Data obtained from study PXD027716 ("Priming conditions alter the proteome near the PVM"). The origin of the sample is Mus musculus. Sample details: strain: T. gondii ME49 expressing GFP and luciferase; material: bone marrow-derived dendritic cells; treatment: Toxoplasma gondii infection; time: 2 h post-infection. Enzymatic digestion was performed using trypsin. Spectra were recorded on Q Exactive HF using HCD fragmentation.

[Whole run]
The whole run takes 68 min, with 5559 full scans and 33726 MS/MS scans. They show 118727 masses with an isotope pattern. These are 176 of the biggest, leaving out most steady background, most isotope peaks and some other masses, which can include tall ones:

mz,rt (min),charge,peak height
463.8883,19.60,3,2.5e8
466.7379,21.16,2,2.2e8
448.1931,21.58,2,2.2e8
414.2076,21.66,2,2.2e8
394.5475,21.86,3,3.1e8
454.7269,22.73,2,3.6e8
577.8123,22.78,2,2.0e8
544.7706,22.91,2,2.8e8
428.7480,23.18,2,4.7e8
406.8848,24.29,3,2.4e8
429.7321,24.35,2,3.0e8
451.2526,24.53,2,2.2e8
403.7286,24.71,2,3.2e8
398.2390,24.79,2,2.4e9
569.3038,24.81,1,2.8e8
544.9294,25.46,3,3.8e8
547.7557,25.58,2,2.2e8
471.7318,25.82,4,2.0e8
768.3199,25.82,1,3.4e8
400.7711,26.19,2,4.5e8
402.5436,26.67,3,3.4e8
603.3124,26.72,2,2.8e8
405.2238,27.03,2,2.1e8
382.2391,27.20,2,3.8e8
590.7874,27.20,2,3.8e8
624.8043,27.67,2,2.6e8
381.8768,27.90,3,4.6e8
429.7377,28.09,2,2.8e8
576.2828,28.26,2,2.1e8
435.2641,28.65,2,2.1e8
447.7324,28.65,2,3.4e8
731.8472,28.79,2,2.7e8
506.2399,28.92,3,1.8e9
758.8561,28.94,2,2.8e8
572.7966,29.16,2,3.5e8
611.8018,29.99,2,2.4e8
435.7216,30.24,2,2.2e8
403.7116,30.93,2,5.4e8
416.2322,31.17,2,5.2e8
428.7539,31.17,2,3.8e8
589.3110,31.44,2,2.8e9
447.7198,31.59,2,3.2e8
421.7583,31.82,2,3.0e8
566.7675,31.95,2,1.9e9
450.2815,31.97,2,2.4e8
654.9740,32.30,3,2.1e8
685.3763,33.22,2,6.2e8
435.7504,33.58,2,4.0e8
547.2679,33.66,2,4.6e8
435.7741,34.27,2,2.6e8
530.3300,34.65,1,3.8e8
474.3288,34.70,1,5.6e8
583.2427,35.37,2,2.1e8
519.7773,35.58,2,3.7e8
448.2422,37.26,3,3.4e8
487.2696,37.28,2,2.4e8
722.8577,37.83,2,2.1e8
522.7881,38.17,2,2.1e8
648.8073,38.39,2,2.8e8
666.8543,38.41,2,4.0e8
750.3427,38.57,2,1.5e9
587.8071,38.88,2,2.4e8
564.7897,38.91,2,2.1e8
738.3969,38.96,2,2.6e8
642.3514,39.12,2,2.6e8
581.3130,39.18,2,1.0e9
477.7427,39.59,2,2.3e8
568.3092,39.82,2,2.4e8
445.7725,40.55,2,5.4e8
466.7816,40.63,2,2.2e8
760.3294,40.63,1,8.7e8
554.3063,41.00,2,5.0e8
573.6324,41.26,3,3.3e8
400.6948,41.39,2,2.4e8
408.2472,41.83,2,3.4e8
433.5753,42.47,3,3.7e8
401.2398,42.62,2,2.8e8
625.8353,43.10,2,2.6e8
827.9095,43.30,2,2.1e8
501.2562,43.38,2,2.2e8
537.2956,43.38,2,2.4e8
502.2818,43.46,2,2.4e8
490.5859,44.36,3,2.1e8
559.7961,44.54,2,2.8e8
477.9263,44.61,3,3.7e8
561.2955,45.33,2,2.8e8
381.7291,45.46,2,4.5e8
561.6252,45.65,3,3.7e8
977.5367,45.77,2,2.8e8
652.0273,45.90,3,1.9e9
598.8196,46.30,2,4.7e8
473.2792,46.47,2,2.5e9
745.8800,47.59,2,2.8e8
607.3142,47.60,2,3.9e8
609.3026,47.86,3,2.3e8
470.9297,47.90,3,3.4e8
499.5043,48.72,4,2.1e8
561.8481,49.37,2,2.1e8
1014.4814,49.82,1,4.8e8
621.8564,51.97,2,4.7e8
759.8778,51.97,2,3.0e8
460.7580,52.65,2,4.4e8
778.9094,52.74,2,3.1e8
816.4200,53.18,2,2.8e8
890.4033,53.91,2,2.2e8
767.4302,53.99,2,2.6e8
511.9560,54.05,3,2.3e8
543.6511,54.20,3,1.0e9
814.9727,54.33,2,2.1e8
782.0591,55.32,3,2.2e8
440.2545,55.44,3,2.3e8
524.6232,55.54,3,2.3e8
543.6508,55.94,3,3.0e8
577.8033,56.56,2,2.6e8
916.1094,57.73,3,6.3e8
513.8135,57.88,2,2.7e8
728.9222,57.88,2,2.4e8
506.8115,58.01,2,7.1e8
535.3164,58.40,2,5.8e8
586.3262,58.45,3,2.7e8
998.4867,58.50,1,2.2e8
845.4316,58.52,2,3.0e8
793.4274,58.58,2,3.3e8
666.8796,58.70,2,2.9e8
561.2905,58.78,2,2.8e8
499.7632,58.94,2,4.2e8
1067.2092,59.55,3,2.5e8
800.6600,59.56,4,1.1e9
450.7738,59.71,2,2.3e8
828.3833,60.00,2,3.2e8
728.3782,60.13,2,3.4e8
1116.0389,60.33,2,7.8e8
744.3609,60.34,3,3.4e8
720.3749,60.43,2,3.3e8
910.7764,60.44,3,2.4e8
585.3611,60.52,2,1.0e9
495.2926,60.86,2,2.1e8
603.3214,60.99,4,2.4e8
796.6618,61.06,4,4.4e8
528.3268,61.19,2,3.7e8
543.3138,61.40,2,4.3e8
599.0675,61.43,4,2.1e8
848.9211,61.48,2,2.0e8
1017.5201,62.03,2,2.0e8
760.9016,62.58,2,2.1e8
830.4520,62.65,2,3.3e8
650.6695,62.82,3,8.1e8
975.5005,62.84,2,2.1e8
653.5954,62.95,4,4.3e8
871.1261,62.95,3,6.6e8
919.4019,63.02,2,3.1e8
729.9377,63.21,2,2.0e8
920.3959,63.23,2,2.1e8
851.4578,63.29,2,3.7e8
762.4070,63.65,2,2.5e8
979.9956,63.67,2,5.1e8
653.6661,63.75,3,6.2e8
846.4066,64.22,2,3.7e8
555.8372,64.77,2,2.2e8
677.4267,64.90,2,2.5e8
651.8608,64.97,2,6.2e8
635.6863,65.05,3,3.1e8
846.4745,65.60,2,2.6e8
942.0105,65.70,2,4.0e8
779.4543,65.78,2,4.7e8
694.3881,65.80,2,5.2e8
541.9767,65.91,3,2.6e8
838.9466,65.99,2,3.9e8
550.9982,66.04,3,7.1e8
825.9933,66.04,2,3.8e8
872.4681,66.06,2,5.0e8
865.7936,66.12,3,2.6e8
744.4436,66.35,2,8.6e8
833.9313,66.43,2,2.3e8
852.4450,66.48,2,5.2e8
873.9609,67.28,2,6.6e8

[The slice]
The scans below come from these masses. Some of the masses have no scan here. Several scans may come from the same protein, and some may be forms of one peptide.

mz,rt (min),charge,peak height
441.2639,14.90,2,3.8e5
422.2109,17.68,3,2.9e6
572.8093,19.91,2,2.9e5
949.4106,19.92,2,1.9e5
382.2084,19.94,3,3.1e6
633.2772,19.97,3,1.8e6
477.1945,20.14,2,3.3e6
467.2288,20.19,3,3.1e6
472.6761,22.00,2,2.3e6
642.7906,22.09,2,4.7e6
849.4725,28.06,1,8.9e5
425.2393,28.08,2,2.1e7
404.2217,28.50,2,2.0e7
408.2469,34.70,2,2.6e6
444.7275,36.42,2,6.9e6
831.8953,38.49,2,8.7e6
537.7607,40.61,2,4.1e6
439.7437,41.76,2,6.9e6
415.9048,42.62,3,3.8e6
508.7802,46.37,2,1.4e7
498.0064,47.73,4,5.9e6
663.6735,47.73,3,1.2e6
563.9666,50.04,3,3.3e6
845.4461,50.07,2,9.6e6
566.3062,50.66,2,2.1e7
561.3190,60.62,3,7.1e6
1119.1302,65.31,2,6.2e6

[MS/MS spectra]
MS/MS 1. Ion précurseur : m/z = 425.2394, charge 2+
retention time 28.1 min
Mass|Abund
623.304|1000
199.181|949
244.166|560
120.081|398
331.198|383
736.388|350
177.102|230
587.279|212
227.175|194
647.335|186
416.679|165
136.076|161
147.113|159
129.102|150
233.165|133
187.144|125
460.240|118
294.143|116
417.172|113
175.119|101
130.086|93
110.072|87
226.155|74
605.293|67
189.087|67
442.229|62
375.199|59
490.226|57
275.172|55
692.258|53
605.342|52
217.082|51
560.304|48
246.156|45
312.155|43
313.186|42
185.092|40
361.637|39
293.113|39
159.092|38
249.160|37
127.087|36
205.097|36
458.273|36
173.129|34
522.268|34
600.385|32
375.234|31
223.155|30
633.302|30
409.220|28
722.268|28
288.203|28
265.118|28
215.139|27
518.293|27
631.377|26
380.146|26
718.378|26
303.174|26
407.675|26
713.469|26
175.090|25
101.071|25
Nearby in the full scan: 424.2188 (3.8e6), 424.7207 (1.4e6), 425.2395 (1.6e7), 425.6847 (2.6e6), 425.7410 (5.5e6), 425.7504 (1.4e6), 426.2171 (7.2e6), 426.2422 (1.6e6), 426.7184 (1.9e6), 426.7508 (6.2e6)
Best match: LLYESPK
Est. probability: 0.99
Ion assignments: y(1)-H2O+ = 129.102, y(1)-NH3+ = 130.086, Y immonium = 136.076, y(1)+ = 147.113, SP internal = 185.092, ES-CO internal = 189.087, a(2)+ = 199.181, ES internal = 217.082, y(2)-H2O+ = 226.155, b(2)+ = 227.175, y(2)+ = 244.166, YE-CO internal = 265.118, YE internal = 293.113, y(5)++ = 312.155, y(3)-H2O+ = 313.186, y(3)+ = 331.198, YES internal = 380.146, y(4)-H2O+ = 442.229, y(4)+ = 460.240, y(5)-H2O+ = 605.293, y(5)+ = 623.304, y(6)-H2O+ = 718.378, y(6)+ = 736.388

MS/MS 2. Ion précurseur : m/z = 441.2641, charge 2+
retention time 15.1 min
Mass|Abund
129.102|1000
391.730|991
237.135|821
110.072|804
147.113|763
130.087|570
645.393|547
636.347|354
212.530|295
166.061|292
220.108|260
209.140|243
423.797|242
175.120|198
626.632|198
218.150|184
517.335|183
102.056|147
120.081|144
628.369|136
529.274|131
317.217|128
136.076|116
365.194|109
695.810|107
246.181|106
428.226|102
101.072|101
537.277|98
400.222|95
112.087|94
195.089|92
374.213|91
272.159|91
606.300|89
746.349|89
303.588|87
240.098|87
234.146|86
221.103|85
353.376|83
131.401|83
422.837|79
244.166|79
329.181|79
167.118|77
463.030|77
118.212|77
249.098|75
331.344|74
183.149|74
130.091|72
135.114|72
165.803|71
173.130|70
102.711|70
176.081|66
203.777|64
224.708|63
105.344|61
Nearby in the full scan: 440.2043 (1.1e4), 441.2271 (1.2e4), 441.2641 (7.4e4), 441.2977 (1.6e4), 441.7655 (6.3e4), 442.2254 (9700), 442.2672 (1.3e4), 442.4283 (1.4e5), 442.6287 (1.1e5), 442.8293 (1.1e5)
Best match: VHQSLAVK
Est. probability: 0.99
Ion assignments: Q immonium = 101.072, H immonium = 110.072, y(1)-H2O+ = 129.102, y(1)-NH3+ = 130.087, y(1)+ = 147.113, a(2)+ = 209.140, b(2)+ = 237.135, y(2)+ = 246.181, SLA internal = 272.159, y(3)+ = 317.217, QSL internal = 329.181, b(3)+ = 365.194, y(7)++ = 391.730, QSLA internal = 400.222, y(5)+ = 517.335, y(6)-NH3+ = 628.369, b(6)+ = 636.347, y(6)+ = 645.393

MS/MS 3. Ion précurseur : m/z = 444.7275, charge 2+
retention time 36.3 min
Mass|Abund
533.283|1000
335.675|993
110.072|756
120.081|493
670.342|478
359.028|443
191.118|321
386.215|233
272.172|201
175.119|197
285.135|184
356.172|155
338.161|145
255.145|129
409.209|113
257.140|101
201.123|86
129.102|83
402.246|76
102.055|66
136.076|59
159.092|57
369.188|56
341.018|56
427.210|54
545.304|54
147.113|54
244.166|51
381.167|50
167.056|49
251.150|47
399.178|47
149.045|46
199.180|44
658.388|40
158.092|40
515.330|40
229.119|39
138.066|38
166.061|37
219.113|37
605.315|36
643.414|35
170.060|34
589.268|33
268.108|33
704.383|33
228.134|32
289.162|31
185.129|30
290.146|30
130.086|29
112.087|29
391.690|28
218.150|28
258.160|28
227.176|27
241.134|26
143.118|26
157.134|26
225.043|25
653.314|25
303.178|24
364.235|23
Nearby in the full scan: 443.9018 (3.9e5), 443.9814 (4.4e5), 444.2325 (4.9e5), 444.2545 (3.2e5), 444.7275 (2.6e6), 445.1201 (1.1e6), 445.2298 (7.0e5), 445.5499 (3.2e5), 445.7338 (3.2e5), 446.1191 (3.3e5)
Best match: TRGAC(+57.02)APR
Est. probability: 0.90
Ion assignments: R-NH3 immonium = 112.087, y(1)-NH3+ = 158.092, y(1)+ = 175.119, b(2)-NH3+ = 241.134, y(2)-NH3+ = 255.145, b(2)+ = 258.160, y(2)+ = 272.172, b(4)-NH3+ = 369.188, b(4)+ = 386.215

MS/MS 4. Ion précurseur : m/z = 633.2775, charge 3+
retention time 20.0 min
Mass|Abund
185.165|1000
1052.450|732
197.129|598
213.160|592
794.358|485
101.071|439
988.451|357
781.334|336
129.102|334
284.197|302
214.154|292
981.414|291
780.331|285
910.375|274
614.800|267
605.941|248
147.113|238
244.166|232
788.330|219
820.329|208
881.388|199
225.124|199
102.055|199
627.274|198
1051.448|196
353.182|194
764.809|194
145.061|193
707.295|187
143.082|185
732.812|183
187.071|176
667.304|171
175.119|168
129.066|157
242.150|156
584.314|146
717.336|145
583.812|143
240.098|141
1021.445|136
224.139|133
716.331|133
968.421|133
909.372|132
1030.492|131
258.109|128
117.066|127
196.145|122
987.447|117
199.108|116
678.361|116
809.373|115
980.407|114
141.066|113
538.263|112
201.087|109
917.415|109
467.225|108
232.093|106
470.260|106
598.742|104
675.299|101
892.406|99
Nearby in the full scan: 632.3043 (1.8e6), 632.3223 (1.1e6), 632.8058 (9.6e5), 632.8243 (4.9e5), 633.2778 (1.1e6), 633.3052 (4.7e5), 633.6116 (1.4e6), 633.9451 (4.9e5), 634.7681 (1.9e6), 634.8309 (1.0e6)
Best match: QLQDAEQEM(+15.99)EEM(+15.99)KEK
Est. probability: 0.90
Ion assignments: a(1)+ = 101.071, E immonium = 102.055, y(1)-H2O+ = 129.102, y(1)+ = 147.113, a(2)+ = 214.154, b(2)-H2O+ = 224.139, b(2)-NH3+ = 225.124, b(2)+ = 242.150, b(3)-NH3+ = 353.182, b(4)-H2O+ = 467.225, b(5)-H2O+ = 538.263, y(9)-NH3++ = 598.742, p-H2O+++ = 627.274, b(6)-H2O+ = 667.304, y(11)-CH4SO++ = 675.299, y(11)++ = 707.295, y(12)-CH4SO++ = 732.812, y(12)++ = 764.809, y(6)+ = 809.373, y(13)-NH3++ = 820.329, y(7)-CH4SO+ = 892.406, y(8)-CH4SO+ = 1021.445

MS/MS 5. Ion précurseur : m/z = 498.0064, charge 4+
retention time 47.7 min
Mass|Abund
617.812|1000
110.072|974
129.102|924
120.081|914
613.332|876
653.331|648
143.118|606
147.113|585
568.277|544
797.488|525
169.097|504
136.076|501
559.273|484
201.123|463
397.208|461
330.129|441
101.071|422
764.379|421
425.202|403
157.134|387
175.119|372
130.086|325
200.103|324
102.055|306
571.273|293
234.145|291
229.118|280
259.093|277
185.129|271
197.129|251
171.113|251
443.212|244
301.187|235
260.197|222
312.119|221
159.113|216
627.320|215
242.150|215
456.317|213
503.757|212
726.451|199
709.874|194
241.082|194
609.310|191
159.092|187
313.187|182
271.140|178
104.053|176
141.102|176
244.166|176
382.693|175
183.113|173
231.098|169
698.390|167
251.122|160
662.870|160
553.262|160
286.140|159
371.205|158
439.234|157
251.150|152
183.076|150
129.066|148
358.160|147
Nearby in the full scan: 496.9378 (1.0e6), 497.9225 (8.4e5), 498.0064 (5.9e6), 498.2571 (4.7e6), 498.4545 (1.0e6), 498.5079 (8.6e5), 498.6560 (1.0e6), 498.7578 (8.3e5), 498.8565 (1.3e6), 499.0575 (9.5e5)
Best match: EEAIQLAVEELHQQHSK
Est. probability: 0.99
Ion assignments: Q immonium = 101.071, a(1)+ = 102.055, H immonium = 110.072, y(1)-H2O+ = 129.102, y(1)-NH3+ = 130.086, AV-CO internal = 143.118, y(1)+ = 147.113, AI-CO internal = 157.134, AV internal = 171.113, AI internal = 185.129, VE-CO internal = 201.123, VE internal = 229.118, a(2)+ = 231.098, y(2)+ = 234.145, b(2)-H2O+ = 241.082, IQ internal = 242.150, LH internal = 251.150, b(2)+ = 259.093, b(3)-H2O+ = 312.119, AIQ internal = 313.187, b(3)+ = 330.129, VEE internal = 358.160, y(3)+ = 371.205, y(6)++ = 382.693, b(4)-H2O+ = 425.202, y(7)++ = 439.234, b(4)+ = 443.212, y(8)++ = 503.757, b(5)-H2O+ = 553.262, y(9)-H2O++ = 559.273, y(9)++ = 568.277, b(5)+ = 571.273, y(5)-H2O+ = 609.310, y(10)++ = 617.812, y(5)+ = 627.320, y(11)++ = 653.331, y(12)++ = 709.874, y(6)+ = 764.379

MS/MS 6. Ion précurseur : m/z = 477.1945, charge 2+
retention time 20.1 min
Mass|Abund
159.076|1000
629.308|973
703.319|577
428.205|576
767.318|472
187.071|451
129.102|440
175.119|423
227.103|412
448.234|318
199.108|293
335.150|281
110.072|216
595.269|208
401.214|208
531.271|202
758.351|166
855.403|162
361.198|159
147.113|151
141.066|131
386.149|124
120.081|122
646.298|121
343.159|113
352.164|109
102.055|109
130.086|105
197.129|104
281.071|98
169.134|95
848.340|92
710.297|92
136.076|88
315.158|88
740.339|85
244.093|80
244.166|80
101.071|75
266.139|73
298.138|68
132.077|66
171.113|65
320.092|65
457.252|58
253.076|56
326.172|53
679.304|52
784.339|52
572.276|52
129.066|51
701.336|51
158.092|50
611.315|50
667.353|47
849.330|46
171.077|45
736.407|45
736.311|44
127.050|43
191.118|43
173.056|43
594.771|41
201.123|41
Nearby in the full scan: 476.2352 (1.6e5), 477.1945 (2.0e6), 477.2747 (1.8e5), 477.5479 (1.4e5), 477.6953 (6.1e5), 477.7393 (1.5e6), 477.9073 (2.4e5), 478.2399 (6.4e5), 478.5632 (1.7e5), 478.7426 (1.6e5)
Best match: DAGDM(+15.99)LC(+57.02)R
Est. probability: 0.99
Ion assignments: y(1)-NH3+ = 158.092, a(2)+ = 159.076, y(1)+ = 175.119, b(2)+ = 187.071, b(3)+ = 244.093, y(4)-CH4SO++ = 266.139, y(4)++ = 298.138, GDM(+15.99) internal = 320.092, y(2)+ = 335.150, y(3)+ = 448.234, y(4)-CH4SO+ = 531.271, y(4)+ = 595.269, y(5)-CH4SO+ = 646.298, y(6)-CH4SO+ = 703.319, y(5)+ = 710.297, y(6)+ = 767.318
Probably mixed in: VPEPC(+57.02)QPK (2+), giving y(1)+ = 147.113, b(2)+ = 197.129, y(2)+ = 244.166, b(3)+ = 326.172, y(5)+ = 629.308, y(6)+ = 758.351, y(7)+ = 855.403

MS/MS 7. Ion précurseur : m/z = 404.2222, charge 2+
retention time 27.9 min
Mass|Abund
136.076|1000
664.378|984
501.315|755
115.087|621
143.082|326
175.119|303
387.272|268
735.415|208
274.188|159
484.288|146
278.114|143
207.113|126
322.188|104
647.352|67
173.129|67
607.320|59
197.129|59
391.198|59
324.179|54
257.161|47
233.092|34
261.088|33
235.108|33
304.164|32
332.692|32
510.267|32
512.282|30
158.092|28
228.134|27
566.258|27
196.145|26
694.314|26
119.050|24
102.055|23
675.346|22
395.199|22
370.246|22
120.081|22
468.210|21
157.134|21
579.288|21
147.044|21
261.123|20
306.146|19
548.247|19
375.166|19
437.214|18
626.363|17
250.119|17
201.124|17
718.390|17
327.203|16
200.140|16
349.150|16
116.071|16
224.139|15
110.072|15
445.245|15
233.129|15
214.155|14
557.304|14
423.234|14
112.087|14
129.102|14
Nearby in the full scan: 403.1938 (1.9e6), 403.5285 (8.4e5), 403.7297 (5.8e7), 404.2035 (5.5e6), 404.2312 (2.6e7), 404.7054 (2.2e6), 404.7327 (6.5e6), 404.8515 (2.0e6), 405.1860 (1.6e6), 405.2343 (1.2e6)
Best match: TVPSFTR
Est. probability: 0.90
Ion assignments: R-NH3 immonium = 112.087, F immonium = 120.081, y(1)-NH3+ = 158.092, a(2)+ = 173.129, y(1)+ = 175.119, b(2)+ = 201.124, y(5)++ = 304.164, y(3)+ = 423.234, y(4)+ = 510.267, y(5)+ = 607.320
Probably mixed in: AAYNLVR (2+), giving b(2)+ = 143.082, y(2)+ = 274.188, b(3)+ = 306.146, y(3)+ = 387.272, y(4)+ = 501.315, y(5)+ = 664.378, y(6)+ = 735.415

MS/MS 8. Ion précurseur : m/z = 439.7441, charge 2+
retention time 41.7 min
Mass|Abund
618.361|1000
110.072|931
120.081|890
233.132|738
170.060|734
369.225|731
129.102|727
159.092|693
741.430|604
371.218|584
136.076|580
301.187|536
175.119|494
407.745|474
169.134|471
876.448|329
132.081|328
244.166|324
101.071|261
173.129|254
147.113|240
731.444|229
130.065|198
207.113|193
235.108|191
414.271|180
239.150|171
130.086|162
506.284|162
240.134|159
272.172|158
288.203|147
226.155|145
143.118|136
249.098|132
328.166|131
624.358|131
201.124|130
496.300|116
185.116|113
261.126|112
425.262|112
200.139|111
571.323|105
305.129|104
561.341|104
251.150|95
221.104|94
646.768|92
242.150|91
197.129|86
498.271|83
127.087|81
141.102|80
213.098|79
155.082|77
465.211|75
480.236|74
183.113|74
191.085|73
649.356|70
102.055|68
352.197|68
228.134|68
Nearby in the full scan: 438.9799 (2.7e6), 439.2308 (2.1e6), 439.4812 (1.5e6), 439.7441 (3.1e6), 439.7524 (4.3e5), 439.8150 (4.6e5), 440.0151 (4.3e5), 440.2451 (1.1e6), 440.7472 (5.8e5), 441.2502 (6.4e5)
Best match: M(+15.99)LGFLGPK
Est. probability: 0.99
Ion assignments: F immonium = 120.081, y(1)-H2O+ = 129.102, y(1)-NH3+ = 130.086, y(1)+ = 147.113, b(2)-CH4SO+ = 197.129, y(2)-H2O+ = 226.155, a(2)+ = 233.132, y(2)+ = 244.166, b(2)+ = 261.126, y(3)+ = 301.187, p-CH4SO++ = 407.745, y(4)+ = 414.271, y(5)+ = 561.341, b(6)-CH4SO+ = 571.323, y(6)+ = 618.361, y(7)+ = 731.444

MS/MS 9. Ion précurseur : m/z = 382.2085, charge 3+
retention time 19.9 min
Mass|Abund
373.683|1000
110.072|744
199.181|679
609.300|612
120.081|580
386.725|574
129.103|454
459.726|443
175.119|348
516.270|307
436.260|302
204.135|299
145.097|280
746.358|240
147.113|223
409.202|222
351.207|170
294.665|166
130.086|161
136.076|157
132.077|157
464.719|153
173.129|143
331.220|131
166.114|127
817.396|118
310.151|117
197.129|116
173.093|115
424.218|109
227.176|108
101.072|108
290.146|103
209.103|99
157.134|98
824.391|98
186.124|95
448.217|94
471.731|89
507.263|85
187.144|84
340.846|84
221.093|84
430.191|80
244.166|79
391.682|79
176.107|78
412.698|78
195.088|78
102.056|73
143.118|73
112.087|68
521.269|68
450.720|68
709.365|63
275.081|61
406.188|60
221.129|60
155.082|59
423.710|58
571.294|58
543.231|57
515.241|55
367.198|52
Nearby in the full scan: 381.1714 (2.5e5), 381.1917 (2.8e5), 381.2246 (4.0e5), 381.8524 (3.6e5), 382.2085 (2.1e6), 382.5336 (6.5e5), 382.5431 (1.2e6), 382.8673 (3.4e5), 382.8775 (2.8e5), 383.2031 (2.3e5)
Best match: LLTAHGQGYGK
Est. probability: 0.99
Ion assignments: Q immonium = 101.072, H immonium = 110.072, y(1)-H2O+ = 129.103, y(1)-NH3+ = 130.086, Y immonium = 136.076, TA-CO internal = 145.097, y(1)+ = 147.113, TA-H2O internal = 155.082, TA internal = 173.093, y(2)-H2O+ = 186.124, HG internal = 195.088, a(2)+ = 199.181, y(2)+ = 204.135, AH internal = 209.103, GY internal = 221.093, b(2)+ = 227.176, TAH internal = 310.151, y(3)+ = 367.198, y(7)++ = 373.683, y(8)++ = 409.202, y(4)+ = 424.218, y(9)-H2O++ = 450.720, y(9)++ = 459.726, y(10)-H2O++ = 507.263, y(10)++ = 516.270, y(6)+ = 609.300, y(7)+ = 746.358, y(8)+ = 817.396

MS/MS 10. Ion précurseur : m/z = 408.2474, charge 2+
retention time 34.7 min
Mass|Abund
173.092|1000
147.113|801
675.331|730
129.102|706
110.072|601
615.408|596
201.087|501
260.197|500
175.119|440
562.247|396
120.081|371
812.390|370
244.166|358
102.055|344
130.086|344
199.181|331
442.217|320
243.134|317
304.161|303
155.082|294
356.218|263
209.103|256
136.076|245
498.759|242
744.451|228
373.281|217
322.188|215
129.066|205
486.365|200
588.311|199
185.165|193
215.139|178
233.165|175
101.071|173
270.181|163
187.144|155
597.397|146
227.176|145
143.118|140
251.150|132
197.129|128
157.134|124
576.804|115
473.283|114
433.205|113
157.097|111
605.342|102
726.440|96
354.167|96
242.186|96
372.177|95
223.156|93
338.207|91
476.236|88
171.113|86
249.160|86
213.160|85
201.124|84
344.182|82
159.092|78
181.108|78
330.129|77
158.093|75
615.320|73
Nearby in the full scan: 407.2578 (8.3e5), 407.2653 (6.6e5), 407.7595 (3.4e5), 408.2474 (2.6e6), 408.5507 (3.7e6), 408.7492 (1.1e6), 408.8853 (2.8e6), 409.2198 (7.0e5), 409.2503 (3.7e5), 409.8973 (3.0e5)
Best match: AEELLLK
Est. probability: 0.75
Lower-ranked matches: AEELILK (confidence 0.20)
These differ only by I and L, which have the same mass.
Ion assignments, assuming the first: E immonium = 102.055, y(1)-H2O+ = 129.102, y(1)-NH3+ = 130.086, y(1)+ = 147.113, a(2)+ = 173.092, b(2)+ = 201.087, y(2)-H2O+ = 242.186, y(2)+ = 260.197, b(3)+ = 330.129, ELL-H2O internal = 338.207, EEL-H2O internal = 354.167, ELL internal = 356.218, EEL internal = 372.177, y(3)+ = 373.281, y(4)+ = 486.365, y(5)-H2O+ = 597.397, y(5)+ = 615.408, y(6)-H2O+ = 726.440, y(6)+ = 744.451
Probably mixed in: AGVLAHLEEER (3+), giving b(2)+ = 129.066, y(1)+ = 175.119, y(2)+ = 304.161, y(3)+ = 433.205, y(4)+ = 562.247, y(5)+ = 675.331, y(6)+ = 812.390

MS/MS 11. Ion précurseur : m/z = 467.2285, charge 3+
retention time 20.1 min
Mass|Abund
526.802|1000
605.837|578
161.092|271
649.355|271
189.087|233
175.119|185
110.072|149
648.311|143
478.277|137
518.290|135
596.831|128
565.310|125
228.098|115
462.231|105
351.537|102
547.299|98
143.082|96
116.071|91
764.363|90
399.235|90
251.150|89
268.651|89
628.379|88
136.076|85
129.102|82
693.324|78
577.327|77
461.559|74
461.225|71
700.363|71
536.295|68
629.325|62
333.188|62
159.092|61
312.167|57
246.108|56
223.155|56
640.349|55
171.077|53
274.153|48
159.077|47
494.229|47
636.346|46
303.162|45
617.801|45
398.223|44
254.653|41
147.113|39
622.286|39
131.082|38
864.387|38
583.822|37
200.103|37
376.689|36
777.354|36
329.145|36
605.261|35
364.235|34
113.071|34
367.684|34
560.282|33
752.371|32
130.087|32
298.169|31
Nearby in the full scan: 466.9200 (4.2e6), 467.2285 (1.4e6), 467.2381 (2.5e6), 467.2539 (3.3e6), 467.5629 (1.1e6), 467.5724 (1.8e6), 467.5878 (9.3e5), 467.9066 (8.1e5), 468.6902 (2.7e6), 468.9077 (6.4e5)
Best match: RLEHSEWESAR
Est. probability: 0.99
Ion assignments: H immonium = 110.072, W immonium = 159.092, y(1)+ = 175.119, b(4)++ = 268.651, b(5)-H2O++ = 303.162, b(5)++ = 312.167, y(3)+ = 333.188, b(6)-H2O++ = 367.684, b(6)++ = 376.689, b(3)+ = 399.235, p-H2O+++ = 461.225, p-H2O+++ iso1 = 461.559, y(4)+ = 462.231, b(4)+ = 536.295, y(10)++ = 622.286, y(5)+ = 648.311, b(6)+ = 752.371, y(6)+ = 777.354, y(7)+ = 864.387
Probably mixed in: HIINSAAAQM(+15.99)EAK (3+), giving y(1)+ = 147.113, b(2)+ = 251.150, b(3)+ = 364.235, b(4)+ = 478.277, y(4)+ = 494.229, b(5)+ = 565.310, b(6)+ = 636.346, y(6)+ = 693.324, y(7)+ = 764.363

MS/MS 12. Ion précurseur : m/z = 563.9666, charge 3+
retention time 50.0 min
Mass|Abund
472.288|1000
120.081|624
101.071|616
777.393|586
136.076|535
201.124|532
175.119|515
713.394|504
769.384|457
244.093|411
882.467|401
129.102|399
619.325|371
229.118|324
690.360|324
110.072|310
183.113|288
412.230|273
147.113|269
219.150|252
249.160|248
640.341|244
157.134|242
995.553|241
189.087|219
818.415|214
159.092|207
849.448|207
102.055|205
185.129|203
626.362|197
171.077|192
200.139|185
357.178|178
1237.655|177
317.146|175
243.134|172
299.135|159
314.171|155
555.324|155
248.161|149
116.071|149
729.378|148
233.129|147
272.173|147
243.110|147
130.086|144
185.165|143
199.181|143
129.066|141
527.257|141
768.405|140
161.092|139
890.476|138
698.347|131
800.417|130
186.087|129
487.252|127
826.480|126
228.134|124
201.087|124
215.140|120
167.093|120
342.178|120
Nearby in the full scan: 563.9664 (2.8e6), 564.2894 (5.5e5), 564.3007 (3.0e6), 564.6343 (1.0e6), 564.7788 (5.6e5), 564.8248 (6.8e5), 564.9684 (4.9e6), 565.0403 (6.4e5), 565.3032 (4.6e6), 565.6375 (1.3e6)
Best match: STQVALEALSAM(+15.99)PTVR
Est. probability: 0.99
Ion assignments: Q immonium = 101.071, E immonium = 102.055, a(2)+ = 161.092, b(2)-H2O+ = 171.077, y(1)+ = 175.119, b(2)+ = 189.087, y(4)-NH3++ = 228.134, b(3)-H2O+ = 299.135, ALE internal = 314.171, b(3)+ = 317.146, y(4)+ = 472.288, b(5)+ = 487.252, y(5)-CH4SO+ = 555.324, y(5)+ = 619.325, y(6)-CH4SO+ = 626.362, y(6)+ = 690.360, y(7)-CH4SO+ = 713.394, b(7)+ = 729.378, y(7)+ = 777.393, b(8)+ = 800.417, y(8)-CH4SO+ = 826.480, y(8)+ = 890.476

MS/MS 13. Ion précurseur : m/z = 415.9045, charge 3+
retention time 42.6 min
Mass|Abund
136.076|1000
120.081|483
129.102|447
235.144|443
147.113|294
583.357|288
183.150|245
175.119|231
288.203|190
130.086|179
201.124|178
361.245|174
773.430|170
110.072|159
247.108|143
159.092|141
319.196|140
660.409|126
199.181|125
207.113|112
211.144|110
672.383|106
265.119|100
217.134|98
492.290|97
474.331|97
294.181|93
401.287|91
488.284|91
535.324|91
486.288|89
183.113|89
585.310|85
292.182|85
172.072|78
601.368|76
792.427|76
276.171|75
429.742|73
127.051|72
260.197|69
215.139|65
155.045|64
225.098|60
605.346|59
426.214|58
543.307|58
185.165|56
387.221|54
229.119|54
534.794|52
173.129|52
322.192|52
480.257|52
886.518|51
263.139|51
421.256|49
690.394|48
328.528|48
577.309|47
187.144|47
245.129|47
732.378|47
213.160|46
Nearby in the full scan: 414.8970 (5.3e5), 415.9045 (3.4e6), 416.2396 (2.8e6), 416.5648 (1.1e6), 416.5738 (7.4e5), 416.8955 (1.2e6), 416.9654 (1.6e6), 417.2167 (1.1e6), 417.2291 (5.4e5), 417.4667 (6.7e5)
Best match: VYPLTHGALFK
Est. probability: 0.99
Ion assignments: H immonium = 110.072, F immonium = 120.081, y(1)-H2O+ = 129.102, y(1)-NH3+ = 130.086, Y immonium = 136.076, y(1)+ = 147.113, a(2)+ = 235.144, b(2)-H2O+ = 245.129, b(2)+ = 263.139, y(2)-H2O+ = 276.171, y(2)+ = 294.181, y(9)+++ = 328.528, y(7)++ = 387.221, y(9)++ = 492.290, y(5)+ = 535.324, PLTHGA internal = 577.309, y(6)+ = 672.383, y(7)+ = 773.430, y(8)+ = 886.518

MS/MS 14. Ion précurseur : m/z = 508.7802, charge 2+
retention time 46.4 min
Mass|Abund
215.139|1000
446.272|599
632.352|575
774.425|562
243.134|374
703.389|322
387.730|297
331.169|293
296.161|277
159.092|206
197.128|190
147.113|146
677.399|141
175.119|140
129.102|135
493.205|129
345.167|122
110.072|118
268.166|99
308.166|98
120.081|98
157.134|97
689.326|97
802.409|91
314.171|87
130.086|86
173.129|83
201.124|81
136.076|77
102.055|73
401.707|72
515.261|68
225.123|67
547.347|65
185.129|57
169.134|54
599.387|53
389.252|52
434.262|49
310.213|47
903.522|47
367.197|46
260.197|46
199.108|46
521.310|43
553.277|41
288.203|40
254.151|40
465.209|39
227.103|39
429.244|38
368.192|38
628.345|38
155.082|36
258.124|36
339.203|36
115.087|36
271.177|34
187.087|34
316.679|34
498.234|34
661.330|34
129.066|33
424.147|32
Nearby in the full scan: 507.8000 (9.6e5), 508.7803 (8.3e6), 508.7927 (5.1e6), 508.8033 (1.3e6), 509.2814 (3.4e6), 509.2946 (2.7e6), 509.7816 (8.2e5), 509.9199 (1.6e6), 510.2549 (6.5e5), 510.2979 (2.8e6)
Best match: ELAAWGTLR
Est. probability: 0.99
Ion assignments: a(1)+ = 102.055, LA-CO internal = 157.134, W immonium = 159.092, y(1)+ = 175.119, LA internal = 185.129, a(2)+ = 215.139, b(2)-H2O+ = 225.123, b(2)+ = 243.134, AW internal = 258.124, y(2)-NH3+ = 271.177, y(2)+ = 288.203, b(3)-H2O+ = 296.161, y(5)-NH3++ = 308.166, b(3)+ = 314.171, y(5)++ = 316.679, b(4)-H2O+ = 367.197, y(3)+ = 389.252, y(4)-NH3+ = 429.244, y(4)+ = 446.272, b(5)-H2O+ = 553.277, y(5)+ = 632.352, y(6)+ = 703.389, y(7)+ = 774.425

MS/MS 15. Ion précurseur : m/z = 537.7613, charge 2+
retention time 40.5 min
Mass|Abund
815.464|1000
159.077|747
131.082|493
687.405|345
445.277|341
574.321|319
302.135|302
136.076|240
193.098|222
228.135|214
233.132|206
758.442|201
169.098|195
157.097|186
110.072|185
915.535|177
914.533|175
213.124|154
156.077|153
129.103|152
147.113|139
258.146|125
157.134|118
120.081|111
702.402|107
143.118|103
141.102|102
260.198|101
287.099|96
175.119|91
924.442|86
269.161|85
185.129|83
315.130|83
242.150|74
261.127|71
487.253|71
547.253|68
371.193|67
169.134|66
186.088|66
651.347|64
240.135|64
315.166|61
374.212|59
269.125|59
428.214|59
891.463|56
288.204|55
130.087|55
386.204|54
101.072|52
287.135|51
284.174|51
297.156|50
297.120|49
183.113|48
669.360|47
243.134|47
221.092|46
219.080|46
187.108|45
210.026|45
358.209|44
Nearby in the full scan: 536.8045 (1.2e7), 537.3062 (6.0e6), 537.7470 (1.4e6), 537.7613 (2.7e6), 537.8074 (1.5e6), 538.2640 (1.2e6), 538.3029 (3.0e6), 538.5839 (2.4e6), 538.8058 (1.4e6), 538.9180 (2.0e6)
Best match: AM(+15.99)VEALAAPAD
Est. probability: 0.60
Lower-ranked matches: other (confidence 0.40)
Ion assignments: b(2)+ = 219.080, y(3)+ = 302.135

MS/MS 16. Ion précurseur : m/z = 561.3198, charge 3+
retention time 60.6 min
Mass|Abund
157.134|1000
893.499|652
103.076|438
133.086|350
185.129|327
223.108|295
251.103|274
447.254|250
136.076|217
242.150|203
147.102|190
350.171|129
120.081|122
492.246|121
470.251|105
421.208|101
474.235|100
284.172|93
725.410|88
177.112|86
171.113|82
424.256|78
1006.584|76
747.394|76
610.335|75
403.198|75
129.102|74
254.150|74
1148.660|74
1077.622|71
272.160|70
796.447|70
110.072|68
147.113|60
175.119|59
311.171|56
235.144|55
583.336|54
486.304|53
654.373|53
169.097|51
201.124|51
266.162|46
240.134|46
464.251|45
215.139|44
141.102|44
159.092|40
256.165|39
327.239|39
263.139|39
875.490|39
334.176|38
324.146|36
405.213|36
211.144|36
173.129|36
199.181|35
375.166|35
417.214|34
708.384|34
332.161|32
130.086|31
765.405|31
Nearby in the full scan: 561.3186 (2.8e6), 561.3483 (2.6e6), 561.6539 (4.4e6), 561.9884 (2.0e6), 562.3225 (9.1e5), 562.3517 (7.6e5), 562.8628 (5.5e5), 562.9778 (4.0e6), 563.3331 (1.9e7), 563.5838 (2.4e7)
Best match: AISYVAALPAAALWHK
Est. probability: 0.99
Ion assignments: H immonium = 110.072, y(1)-H2O+ = 129.102, y(1)-NH3+ = 130.086, Y immonium = 136.076, PA-CO internal = 141.102, y(1)+ = 147.113, a(2)+ = 157.134, W immonium = 159.092, PA internal = 169.097, VA internal = 171.113, IS-CO internal = 173.129, b(2)+ = 185.129, IS internal = 201.124, LP internal = 211.144, SY-CO internal = 223.108, YV-CO internal = 235.144, PAA internal = 240.134, VAA internal = 242.150, SY internal = 251.103, b(3)-H2O+ = 254.150, AAL internal = 256.165, YV internal = 263.139, y(2)-H2O+ = 266.162, b(3)+ = 272.160, y(2)+ = 284.172, PAAA internal = 311.171, WH internal = 324.146, SYV-H2O internal = 332.161, YVA internal = 334.176, SYV internal = 350.171, YVAA internal = 405.213, b(4)-H2O+ = 417.214, SYVA internal = 421.208, PAAAL internal = 424.256, y(8)++ = 447.254, y(3)+ = 470.251, y(4)+ = 583.336, PAAALW internal = 610.335, y(5)+ = 654.373, y(6)-NH3+ = 708.384, y(6)+ = 725.410, y(7)+ = 796.447, y(8)+ = 893.499, y(9)+ = 1006.584, y(10)+ = 1077.622, y(11)+ = 1148.660

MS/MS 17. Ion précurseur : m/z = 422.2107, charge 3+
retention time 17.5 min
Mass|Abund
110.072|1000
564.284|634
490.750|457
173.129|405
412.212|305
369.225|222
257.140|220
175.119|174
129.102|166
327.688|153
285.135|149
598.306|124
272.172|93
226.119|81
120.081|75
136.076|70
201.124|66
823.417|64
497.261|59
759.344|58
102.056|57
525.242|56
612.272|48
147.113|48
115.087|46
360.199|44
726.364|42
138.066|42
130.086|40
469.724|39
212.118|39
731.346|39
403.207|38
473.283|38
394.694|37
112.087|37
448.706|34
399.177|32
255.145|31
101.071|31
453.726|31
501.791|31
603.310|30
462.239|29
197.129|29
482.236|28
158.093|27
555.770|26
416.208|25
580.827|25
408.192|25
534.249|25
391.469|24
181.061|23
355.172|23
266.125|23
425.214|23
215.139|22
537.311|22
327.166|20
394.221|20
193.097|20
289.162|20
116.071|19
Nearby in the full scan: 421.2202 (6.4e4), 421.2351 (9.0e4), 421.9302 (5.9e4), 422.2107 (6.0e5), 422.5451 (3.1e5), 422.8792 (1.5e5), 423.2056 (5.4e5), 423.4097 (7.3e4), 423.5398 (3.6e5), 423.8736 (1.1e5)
Best match: HFGGPDREPPR
Est. probability: 0.99
Ion assignments: E immonium = 102.056, H immonium = 110.072, R-NH3 immonium = 112.087, F immonium = 120.081, y(1)-NH3+ = 158.093, y(1)+ = 175.119, y(2)-NH3+ = 255.145, a(2)+ = 257.140, y(2)+ = 272.172, b(2)+ = 285.135, y(5)++ = 327.688, y(3)+ = 369.225, b(4)+ = 399.177, p-H2O+++ = 416.208, y(7)-NH3++ = 425.214, b(8)++ = 448.706, y(8)-NH3++ = 453.726, y(8)++ = 462.239, y(9)-NH3++ = 482.236, y(9)++ = 490.750, y(10)-NH3++ = 555.770, y(10)++ = 564.284

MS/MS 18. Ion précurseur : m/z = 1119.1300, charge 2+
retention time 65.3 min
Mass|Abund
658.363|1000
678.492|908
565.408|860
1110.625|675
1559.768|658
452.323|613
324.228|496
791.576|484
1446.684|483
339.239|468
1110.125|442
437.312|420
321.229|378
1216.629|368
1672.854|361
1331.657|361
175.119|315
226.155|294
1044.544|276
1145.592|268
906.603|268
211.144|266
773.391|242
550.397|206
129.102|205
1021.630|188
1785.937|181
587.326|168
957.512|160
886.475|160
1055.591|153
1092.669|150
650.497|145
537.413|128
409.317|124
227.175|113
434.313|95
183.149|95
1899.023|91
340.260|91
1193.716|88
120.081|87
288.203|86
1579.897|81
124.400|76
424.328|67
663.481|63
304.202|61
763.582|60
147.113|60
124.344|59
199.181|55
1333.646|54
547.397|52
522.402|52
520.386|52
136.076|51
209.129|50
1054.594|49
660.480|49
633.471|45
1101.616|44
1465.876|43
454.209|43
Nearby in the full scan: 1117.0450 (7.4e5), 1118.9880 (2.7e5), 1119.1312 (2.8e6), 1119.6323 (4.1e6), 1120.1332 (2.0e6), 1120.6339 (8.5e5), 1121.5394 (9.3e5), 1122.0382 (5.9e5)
Best match: KPLLLILDDATSALDAGNQLR
Est. probability: 0.99
Ion assignments: y(1)+ = 175.119, PL-CO internal = 183.149, LL-CO internal = 199.181, b(2)-NH3+ = 209.129, PL internal = 211.144, b(2)+ = 226.155, LL internal = 227.175, y(2)+ = 288.203, b(3)-H2O+ = 321.229, PLL internal = 324.228, b(3)+ = 339.239, LLL internal = 340.260, a(4)+ = 424.328, b(4)-H2O+ = 434.313, PLLL internal = 437.312, b(4)+ = 452.323, a(5)+ = 537.413, b(5)-H2O+ = 547.397, PLLLI internal = 550.397, b(5)+ = 565.408, y(5)+ = 587.326, a(6)+ = 650.497, y(6)+ = 658.363, b(6)-H2O+ = 660.480, PLLLIL internal = 663.481, b(6)+ = 678.492, a(7)+ = 763.582, y(7)+ = 773.391, b(7)+ = 791.576, y(8)+ = 886.475, b(8)+ = 906.603, y(9)+ = 957.512, b(9)+ = 1021.630, y(10)+ = 1044.544, b(10)+ = 1092.669, p-H2O++ = 1110.125, p-NH3++ = 1110.625, y(11)+ = 1145.592, b(11)+ = 1193.716, y(12)+ = 1216.629, y(13)+ = 1331.657, y(14)+ = 1446.684, y(15)+ = 1559.768, b(15)+ = 1579.897, y(16)+ = 1672.854, y(17)+ = 1785.937, y(18)+ = 1899.023

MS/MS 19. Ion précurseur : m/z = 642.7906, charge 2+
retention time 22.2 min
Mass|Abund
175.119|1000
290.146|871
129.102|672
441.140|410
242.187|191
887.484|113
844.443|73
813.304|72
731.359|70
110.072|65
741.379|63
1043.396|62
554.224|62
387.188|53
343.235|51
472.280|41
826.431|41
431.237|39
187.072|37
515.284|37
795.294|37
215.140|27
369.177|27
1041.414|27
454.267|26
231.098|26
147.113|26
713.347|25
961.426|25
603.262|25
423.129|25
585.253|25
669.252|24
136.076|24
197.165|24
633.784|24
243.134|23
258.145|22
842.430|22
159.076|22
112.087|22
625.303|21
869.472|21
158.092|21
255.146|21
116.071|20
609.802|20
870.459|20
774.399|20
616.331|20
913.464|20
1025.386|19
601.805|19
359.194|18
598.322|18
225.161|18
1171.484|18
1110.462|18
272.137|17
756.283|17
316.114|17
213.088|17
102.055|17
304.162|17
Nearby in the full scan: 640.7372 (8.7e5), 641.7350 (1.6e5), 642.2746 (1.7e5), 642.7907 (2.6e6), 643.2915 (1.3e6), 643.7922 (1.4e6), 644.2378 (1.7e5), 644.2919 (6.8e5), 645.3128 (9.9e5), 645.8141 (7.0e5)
Best match: LKTEGSDLC(+47.98)DR
Est. probability: 0.90
Ion assignments: E immonium = 102.055, R-NH3 immonium = 112.087, y(1)-NH3+ = 158.092, EG-CO internal = 159.076, y(1)+ = 175.119, EG internal = 187.072, TE-H2O internal = 213.088, b(2)-NH3+ = 225.161, TE internal = 231.098, b(2)+ = 242.187, y(2)-H2O+ = 272.137, y(2)+ = 290.146, b(3)+ = 343.235, KTE internal = 359.194, y(3)-H2O+ = 423.129, y(3)+ = 441.140, b(4)-H2O+ = 454.267, b(4)+ = 472.280, y(4)+ = 554.224, b(6)-H2O+ = 598.322, b(6)+ = 616.331, p-H2O++ = 633.784, y(5)+ = 669.252, b(7)-H2O+ = 713.347, b(7)+ = 731.359, y(6)+ = 756.283, y(7)-H2O+ = 795.294, y(7)+ = 813.304, b(8)-H2O+ = 826.431, b(8)+ = 844.443, y(9)-H2O+ = 1025.386, y(9)+ = 1043.396, b(10)+ = 1110.462, y(10)+ = 1171.484

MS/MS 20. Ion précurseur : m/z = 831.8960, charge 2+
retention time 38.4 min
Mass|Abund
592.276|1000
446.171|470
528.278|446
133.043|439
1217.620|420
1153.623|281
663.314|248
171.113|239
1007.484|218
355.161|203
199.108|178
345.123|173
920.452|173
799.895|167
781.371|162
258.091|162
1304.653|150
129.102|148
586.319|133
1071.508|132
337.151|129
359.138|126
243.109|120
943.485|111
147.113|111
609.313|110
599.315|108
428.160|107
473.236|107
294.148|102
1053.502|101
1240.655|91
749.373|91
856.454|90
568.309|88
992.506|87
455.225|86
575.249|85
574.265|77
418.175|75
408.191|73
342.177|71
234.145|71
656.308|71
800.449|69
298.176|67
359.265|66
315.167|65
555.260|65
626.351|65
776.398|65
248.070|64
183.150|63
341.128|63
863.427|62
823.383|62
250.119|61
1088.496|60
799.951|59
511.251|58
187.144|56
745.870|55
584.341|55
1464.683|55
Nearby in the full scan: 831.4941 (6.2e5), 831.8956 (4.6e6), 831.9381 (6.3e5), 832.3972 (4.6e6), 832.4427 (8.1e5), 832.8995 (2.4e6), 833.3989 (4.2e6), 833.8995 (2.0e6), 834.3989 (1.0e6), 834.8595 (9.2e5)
Best match: TPC(+57.02)SPLSGSLAPSNM(+15.99)K
Est. probability: 0.99
Ion assignments: y(1)-H2O+ = 129.102, C(cam) immonium = 133.043, y(1)+ = 147.113, a(2)+ = 171.113, b(2)+ = 199.108, C(+57.02)S internal = 248.070, PC(+57.02) internal = 258.091, y(2)+ = 294.148, SPL internal = 298.176, b(3)-H2O+ = 341.128, PC(+57.02)S internal = 345.123, b(3)+ = 359.138, y(3)+ = 408.191, a(4)+ = 418.175, b(4)-H2O+ = 428.160, b(4)+ = 446.171, y(5)-CH4SO+ = 528.278, PC(+57.02)SPL internal = 555.260, y(5)-H2O+ = 574.265, y(5)-NH3+ = 575.249, y(5)+ = 592.276, y(6)-CH4SO+ = 599.315, y(12)++ = 609.313, b(6)+ = 656.308, y(6)+ = 663.314, y(15)-CH4SO++ = 749.373, y(7)+ = 776.398, y(15)++ = 781.371, p-CH4SO++ = 799.895, p-NH3++ = 823.383, y(9)-CH4SO+ = 856.454, y(8)+ = 863.427, y(9)+ = 920.452, y(10)-CH4SO+ = 943.485, y(10)+ = 1007.484, b(11)-H2O+ = 1053.502, b(11)+ = 1071.508, y(12)-CH4SO+ = 1153.623, y(12)+ = 1217.620, y(13)-CH4SO+ = 1240.655, y(13)+ = 1304.653, y(14)+ = 1464.683

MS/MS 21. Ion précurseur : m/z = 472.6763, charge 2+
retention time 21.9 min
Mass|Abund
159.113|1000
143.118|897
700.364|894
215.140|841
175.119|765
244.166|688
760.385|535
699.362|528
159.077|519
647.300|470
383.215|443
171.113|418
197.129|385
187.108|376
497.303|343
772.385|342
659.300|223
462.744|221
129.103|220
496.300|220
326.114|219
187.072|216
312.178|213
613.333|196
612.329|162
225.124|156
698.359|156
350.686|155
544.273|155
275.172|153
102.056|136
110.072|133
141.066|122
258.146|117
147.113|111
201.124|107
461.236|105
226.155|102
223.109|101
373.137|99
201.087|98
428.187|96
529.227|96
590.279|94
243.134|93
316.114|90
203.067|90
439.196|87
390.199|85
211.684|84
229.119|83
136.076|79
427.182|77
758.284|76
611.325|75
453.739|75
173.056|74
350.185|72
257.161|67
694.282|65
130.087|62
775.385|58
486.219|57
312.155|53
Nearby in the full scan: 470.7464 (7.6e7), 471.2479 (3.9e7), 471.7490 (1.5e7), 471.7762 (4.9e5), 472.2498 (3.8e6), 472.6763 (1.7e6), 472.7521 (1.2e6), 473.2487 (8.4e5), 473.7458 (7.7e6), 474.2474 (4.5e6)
Best match: DAGDM(+15.99)LC(+47.98)R
Est. probability: 0.40
Lower-ranked matches: other (confidence 0.60)
Ion assignments: a(2)+ = 159.077, y(1)+ = 175.119, b(2)+ = 187.072, y(2)+ = 326.114, y(3)+ = 439.196, y(6)-CH4SO+ = 694.282, y(6)+ = 758.284

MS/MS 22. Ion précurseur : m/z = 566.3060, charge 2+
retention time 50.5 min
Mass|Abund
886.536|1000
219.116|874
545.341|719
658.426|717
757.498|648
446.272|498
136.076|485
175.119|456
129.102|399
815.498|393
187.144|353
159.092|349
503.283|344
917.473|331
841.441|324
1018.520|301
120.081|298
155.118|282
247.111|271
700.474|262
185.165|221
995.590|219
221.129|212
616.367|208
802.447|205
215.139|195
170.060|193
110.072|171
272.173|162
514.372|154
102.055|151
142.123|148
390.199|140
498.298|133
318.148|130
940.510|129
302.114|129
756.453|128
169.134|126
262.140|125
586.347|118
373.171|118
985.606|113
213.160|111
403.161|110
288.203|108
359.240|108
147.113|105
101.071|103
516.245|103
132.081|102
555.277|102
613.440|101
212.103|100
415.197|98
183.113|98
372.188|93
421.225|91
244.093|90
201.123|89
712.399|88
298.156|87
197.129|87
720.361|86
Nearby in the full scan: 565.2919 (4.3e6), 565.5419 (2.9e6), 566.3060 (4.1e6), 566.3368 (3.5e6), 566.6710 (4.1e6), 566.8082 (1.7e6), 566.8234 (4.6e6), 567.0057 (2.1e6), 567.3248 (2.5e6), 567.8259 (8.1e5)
Best match: ITDWILQDK
Est. probability: 0.99
Ion assignments: Q immonium = 101.071, y(1)-H2O+ = 129.102, y(1)+ = 147.113, W immonium = 159.092, a(2)+ = 187.144, b(2)-H2O+ = 197.129, b(2)+ = 215.139, y(2)+ = 262.140, y(3)-H2O+ = 372.188, y(3)-NH3+ = 373.171, y(3)+ = 390.199, TDW internal = 403.161, DWI internal = 415.197, y(4)+ = 503.283, b(4)+ = 516.245, y(5)+ = 616.367, y(6)+ = 802.447, y(7)+ = 917.473, y(8)+ = 1018.520
Probably mixed in: M(+15.99)VADSVLLLR (2+), giving y(1)+ = 175.119, b(2)+ = 247.111, y(2)+ = 288.203, b(3)+ = 318.148, y(4)+ = 514.372, y(5)+ = 613.440, y(6)+ = 700.474, y(7)+ = 815.498, y(8)+ = 886.536, y(9)+ = 985.606

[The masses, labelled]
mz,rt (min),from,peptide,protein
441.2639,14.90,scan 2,VHQSLAVK,Tap1
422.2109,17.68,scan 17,HFGGPDREPPR,Clcc1
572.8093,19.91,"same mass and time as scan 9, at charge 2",LLTAHGQGYGK,Trappc12
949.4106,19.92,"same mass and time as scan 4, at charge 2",QLQDAEQEM(+15.99)EEM(+15.99)KEK,Golgb1
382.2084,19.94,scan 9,LLTAHGQGYGK,Trappc12
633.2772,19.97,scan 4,QLQDAEQEM(+15.99)EEM(+15.99)KEK,Golgb1
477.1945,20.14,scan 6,DAGDM(+15.99)LC(+57.02)R,Tap1
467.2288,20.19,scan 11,RLEHSEWESAR,Golgb1
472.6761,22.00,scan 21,DAGDM(+15.99)LC(+47.98)R (only a guess),"Tap1, if the peptide is right"
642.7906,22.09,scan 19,LKTEGSDLC(+47.98)DR,Rpn1
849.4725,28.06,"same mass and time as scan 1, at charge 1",LLYESPK,Tap1
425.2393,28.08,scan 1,LLYESPK,Tap1
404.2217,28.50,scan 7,TVPSFTR,Tap1
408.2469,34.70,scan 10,AEELLLK (I or L uncertain),Casp6 (or a close relative)
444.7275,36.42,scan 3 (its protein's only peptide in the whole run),TRGAC(+57.02)APR,Uncharacterized protein (Q8CDX3) (rests on one peptide)
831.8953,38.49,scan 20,TPC(+57.02)SPLSGSLAPSNM(+15.99)K,Tap1
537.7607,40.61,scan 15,AM(+15.99)VEALAAPAD (uncertain),"Tap1, if the peptide is right"
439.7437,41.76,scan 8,M(+15.99)LGFLGPK,Tap1
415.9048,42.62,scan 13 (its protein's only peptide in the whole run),VYPLTHGALFK,Cmtm7 (rests on one peptide)
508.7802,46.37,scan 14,ELAAWGTLR,Tap1
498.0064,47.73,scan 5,EEAIQLAVEELHQQHSK,Golgb1
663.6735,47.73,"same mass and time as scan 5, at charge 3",EEAIQLAVEELHQQHSK,Golgb1
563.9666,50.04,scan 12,STQVALEALSAM(+15.99)PTVR,Tap1
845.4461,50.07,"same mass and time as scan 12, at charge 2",STQVALEALSAM(+15.99)PTVR,Tap1
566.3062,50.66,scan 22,ITDWILQDK,Tap1
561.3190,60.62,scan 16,AISYVAALPAAALWHK,Tap1
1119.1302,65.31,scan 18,KPLLLILDDATSALDAGNQLR,Tap1

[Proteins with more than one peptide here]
- Scans 1, 2, 6, 7, 8, 12, 14, 16, 18, 20 and 22: 11 peptides of Antigen peptide transporter 1 (Tap1, P21958). These scans cover residues 91-99, 117-132, 144-159, 187-202, 324-331, 339-354, 461-476, 636-656 and 660-666 of its 724 residues. Scans 15 and 21 may belong here too.
- Scans 4, 5 and 11: 3 peptides of Golgb1 protein (Golgb1, B2RWW2). These scans cover residues 1652-1666, 2380-2396 and 3159-3169 of its 3238 residues.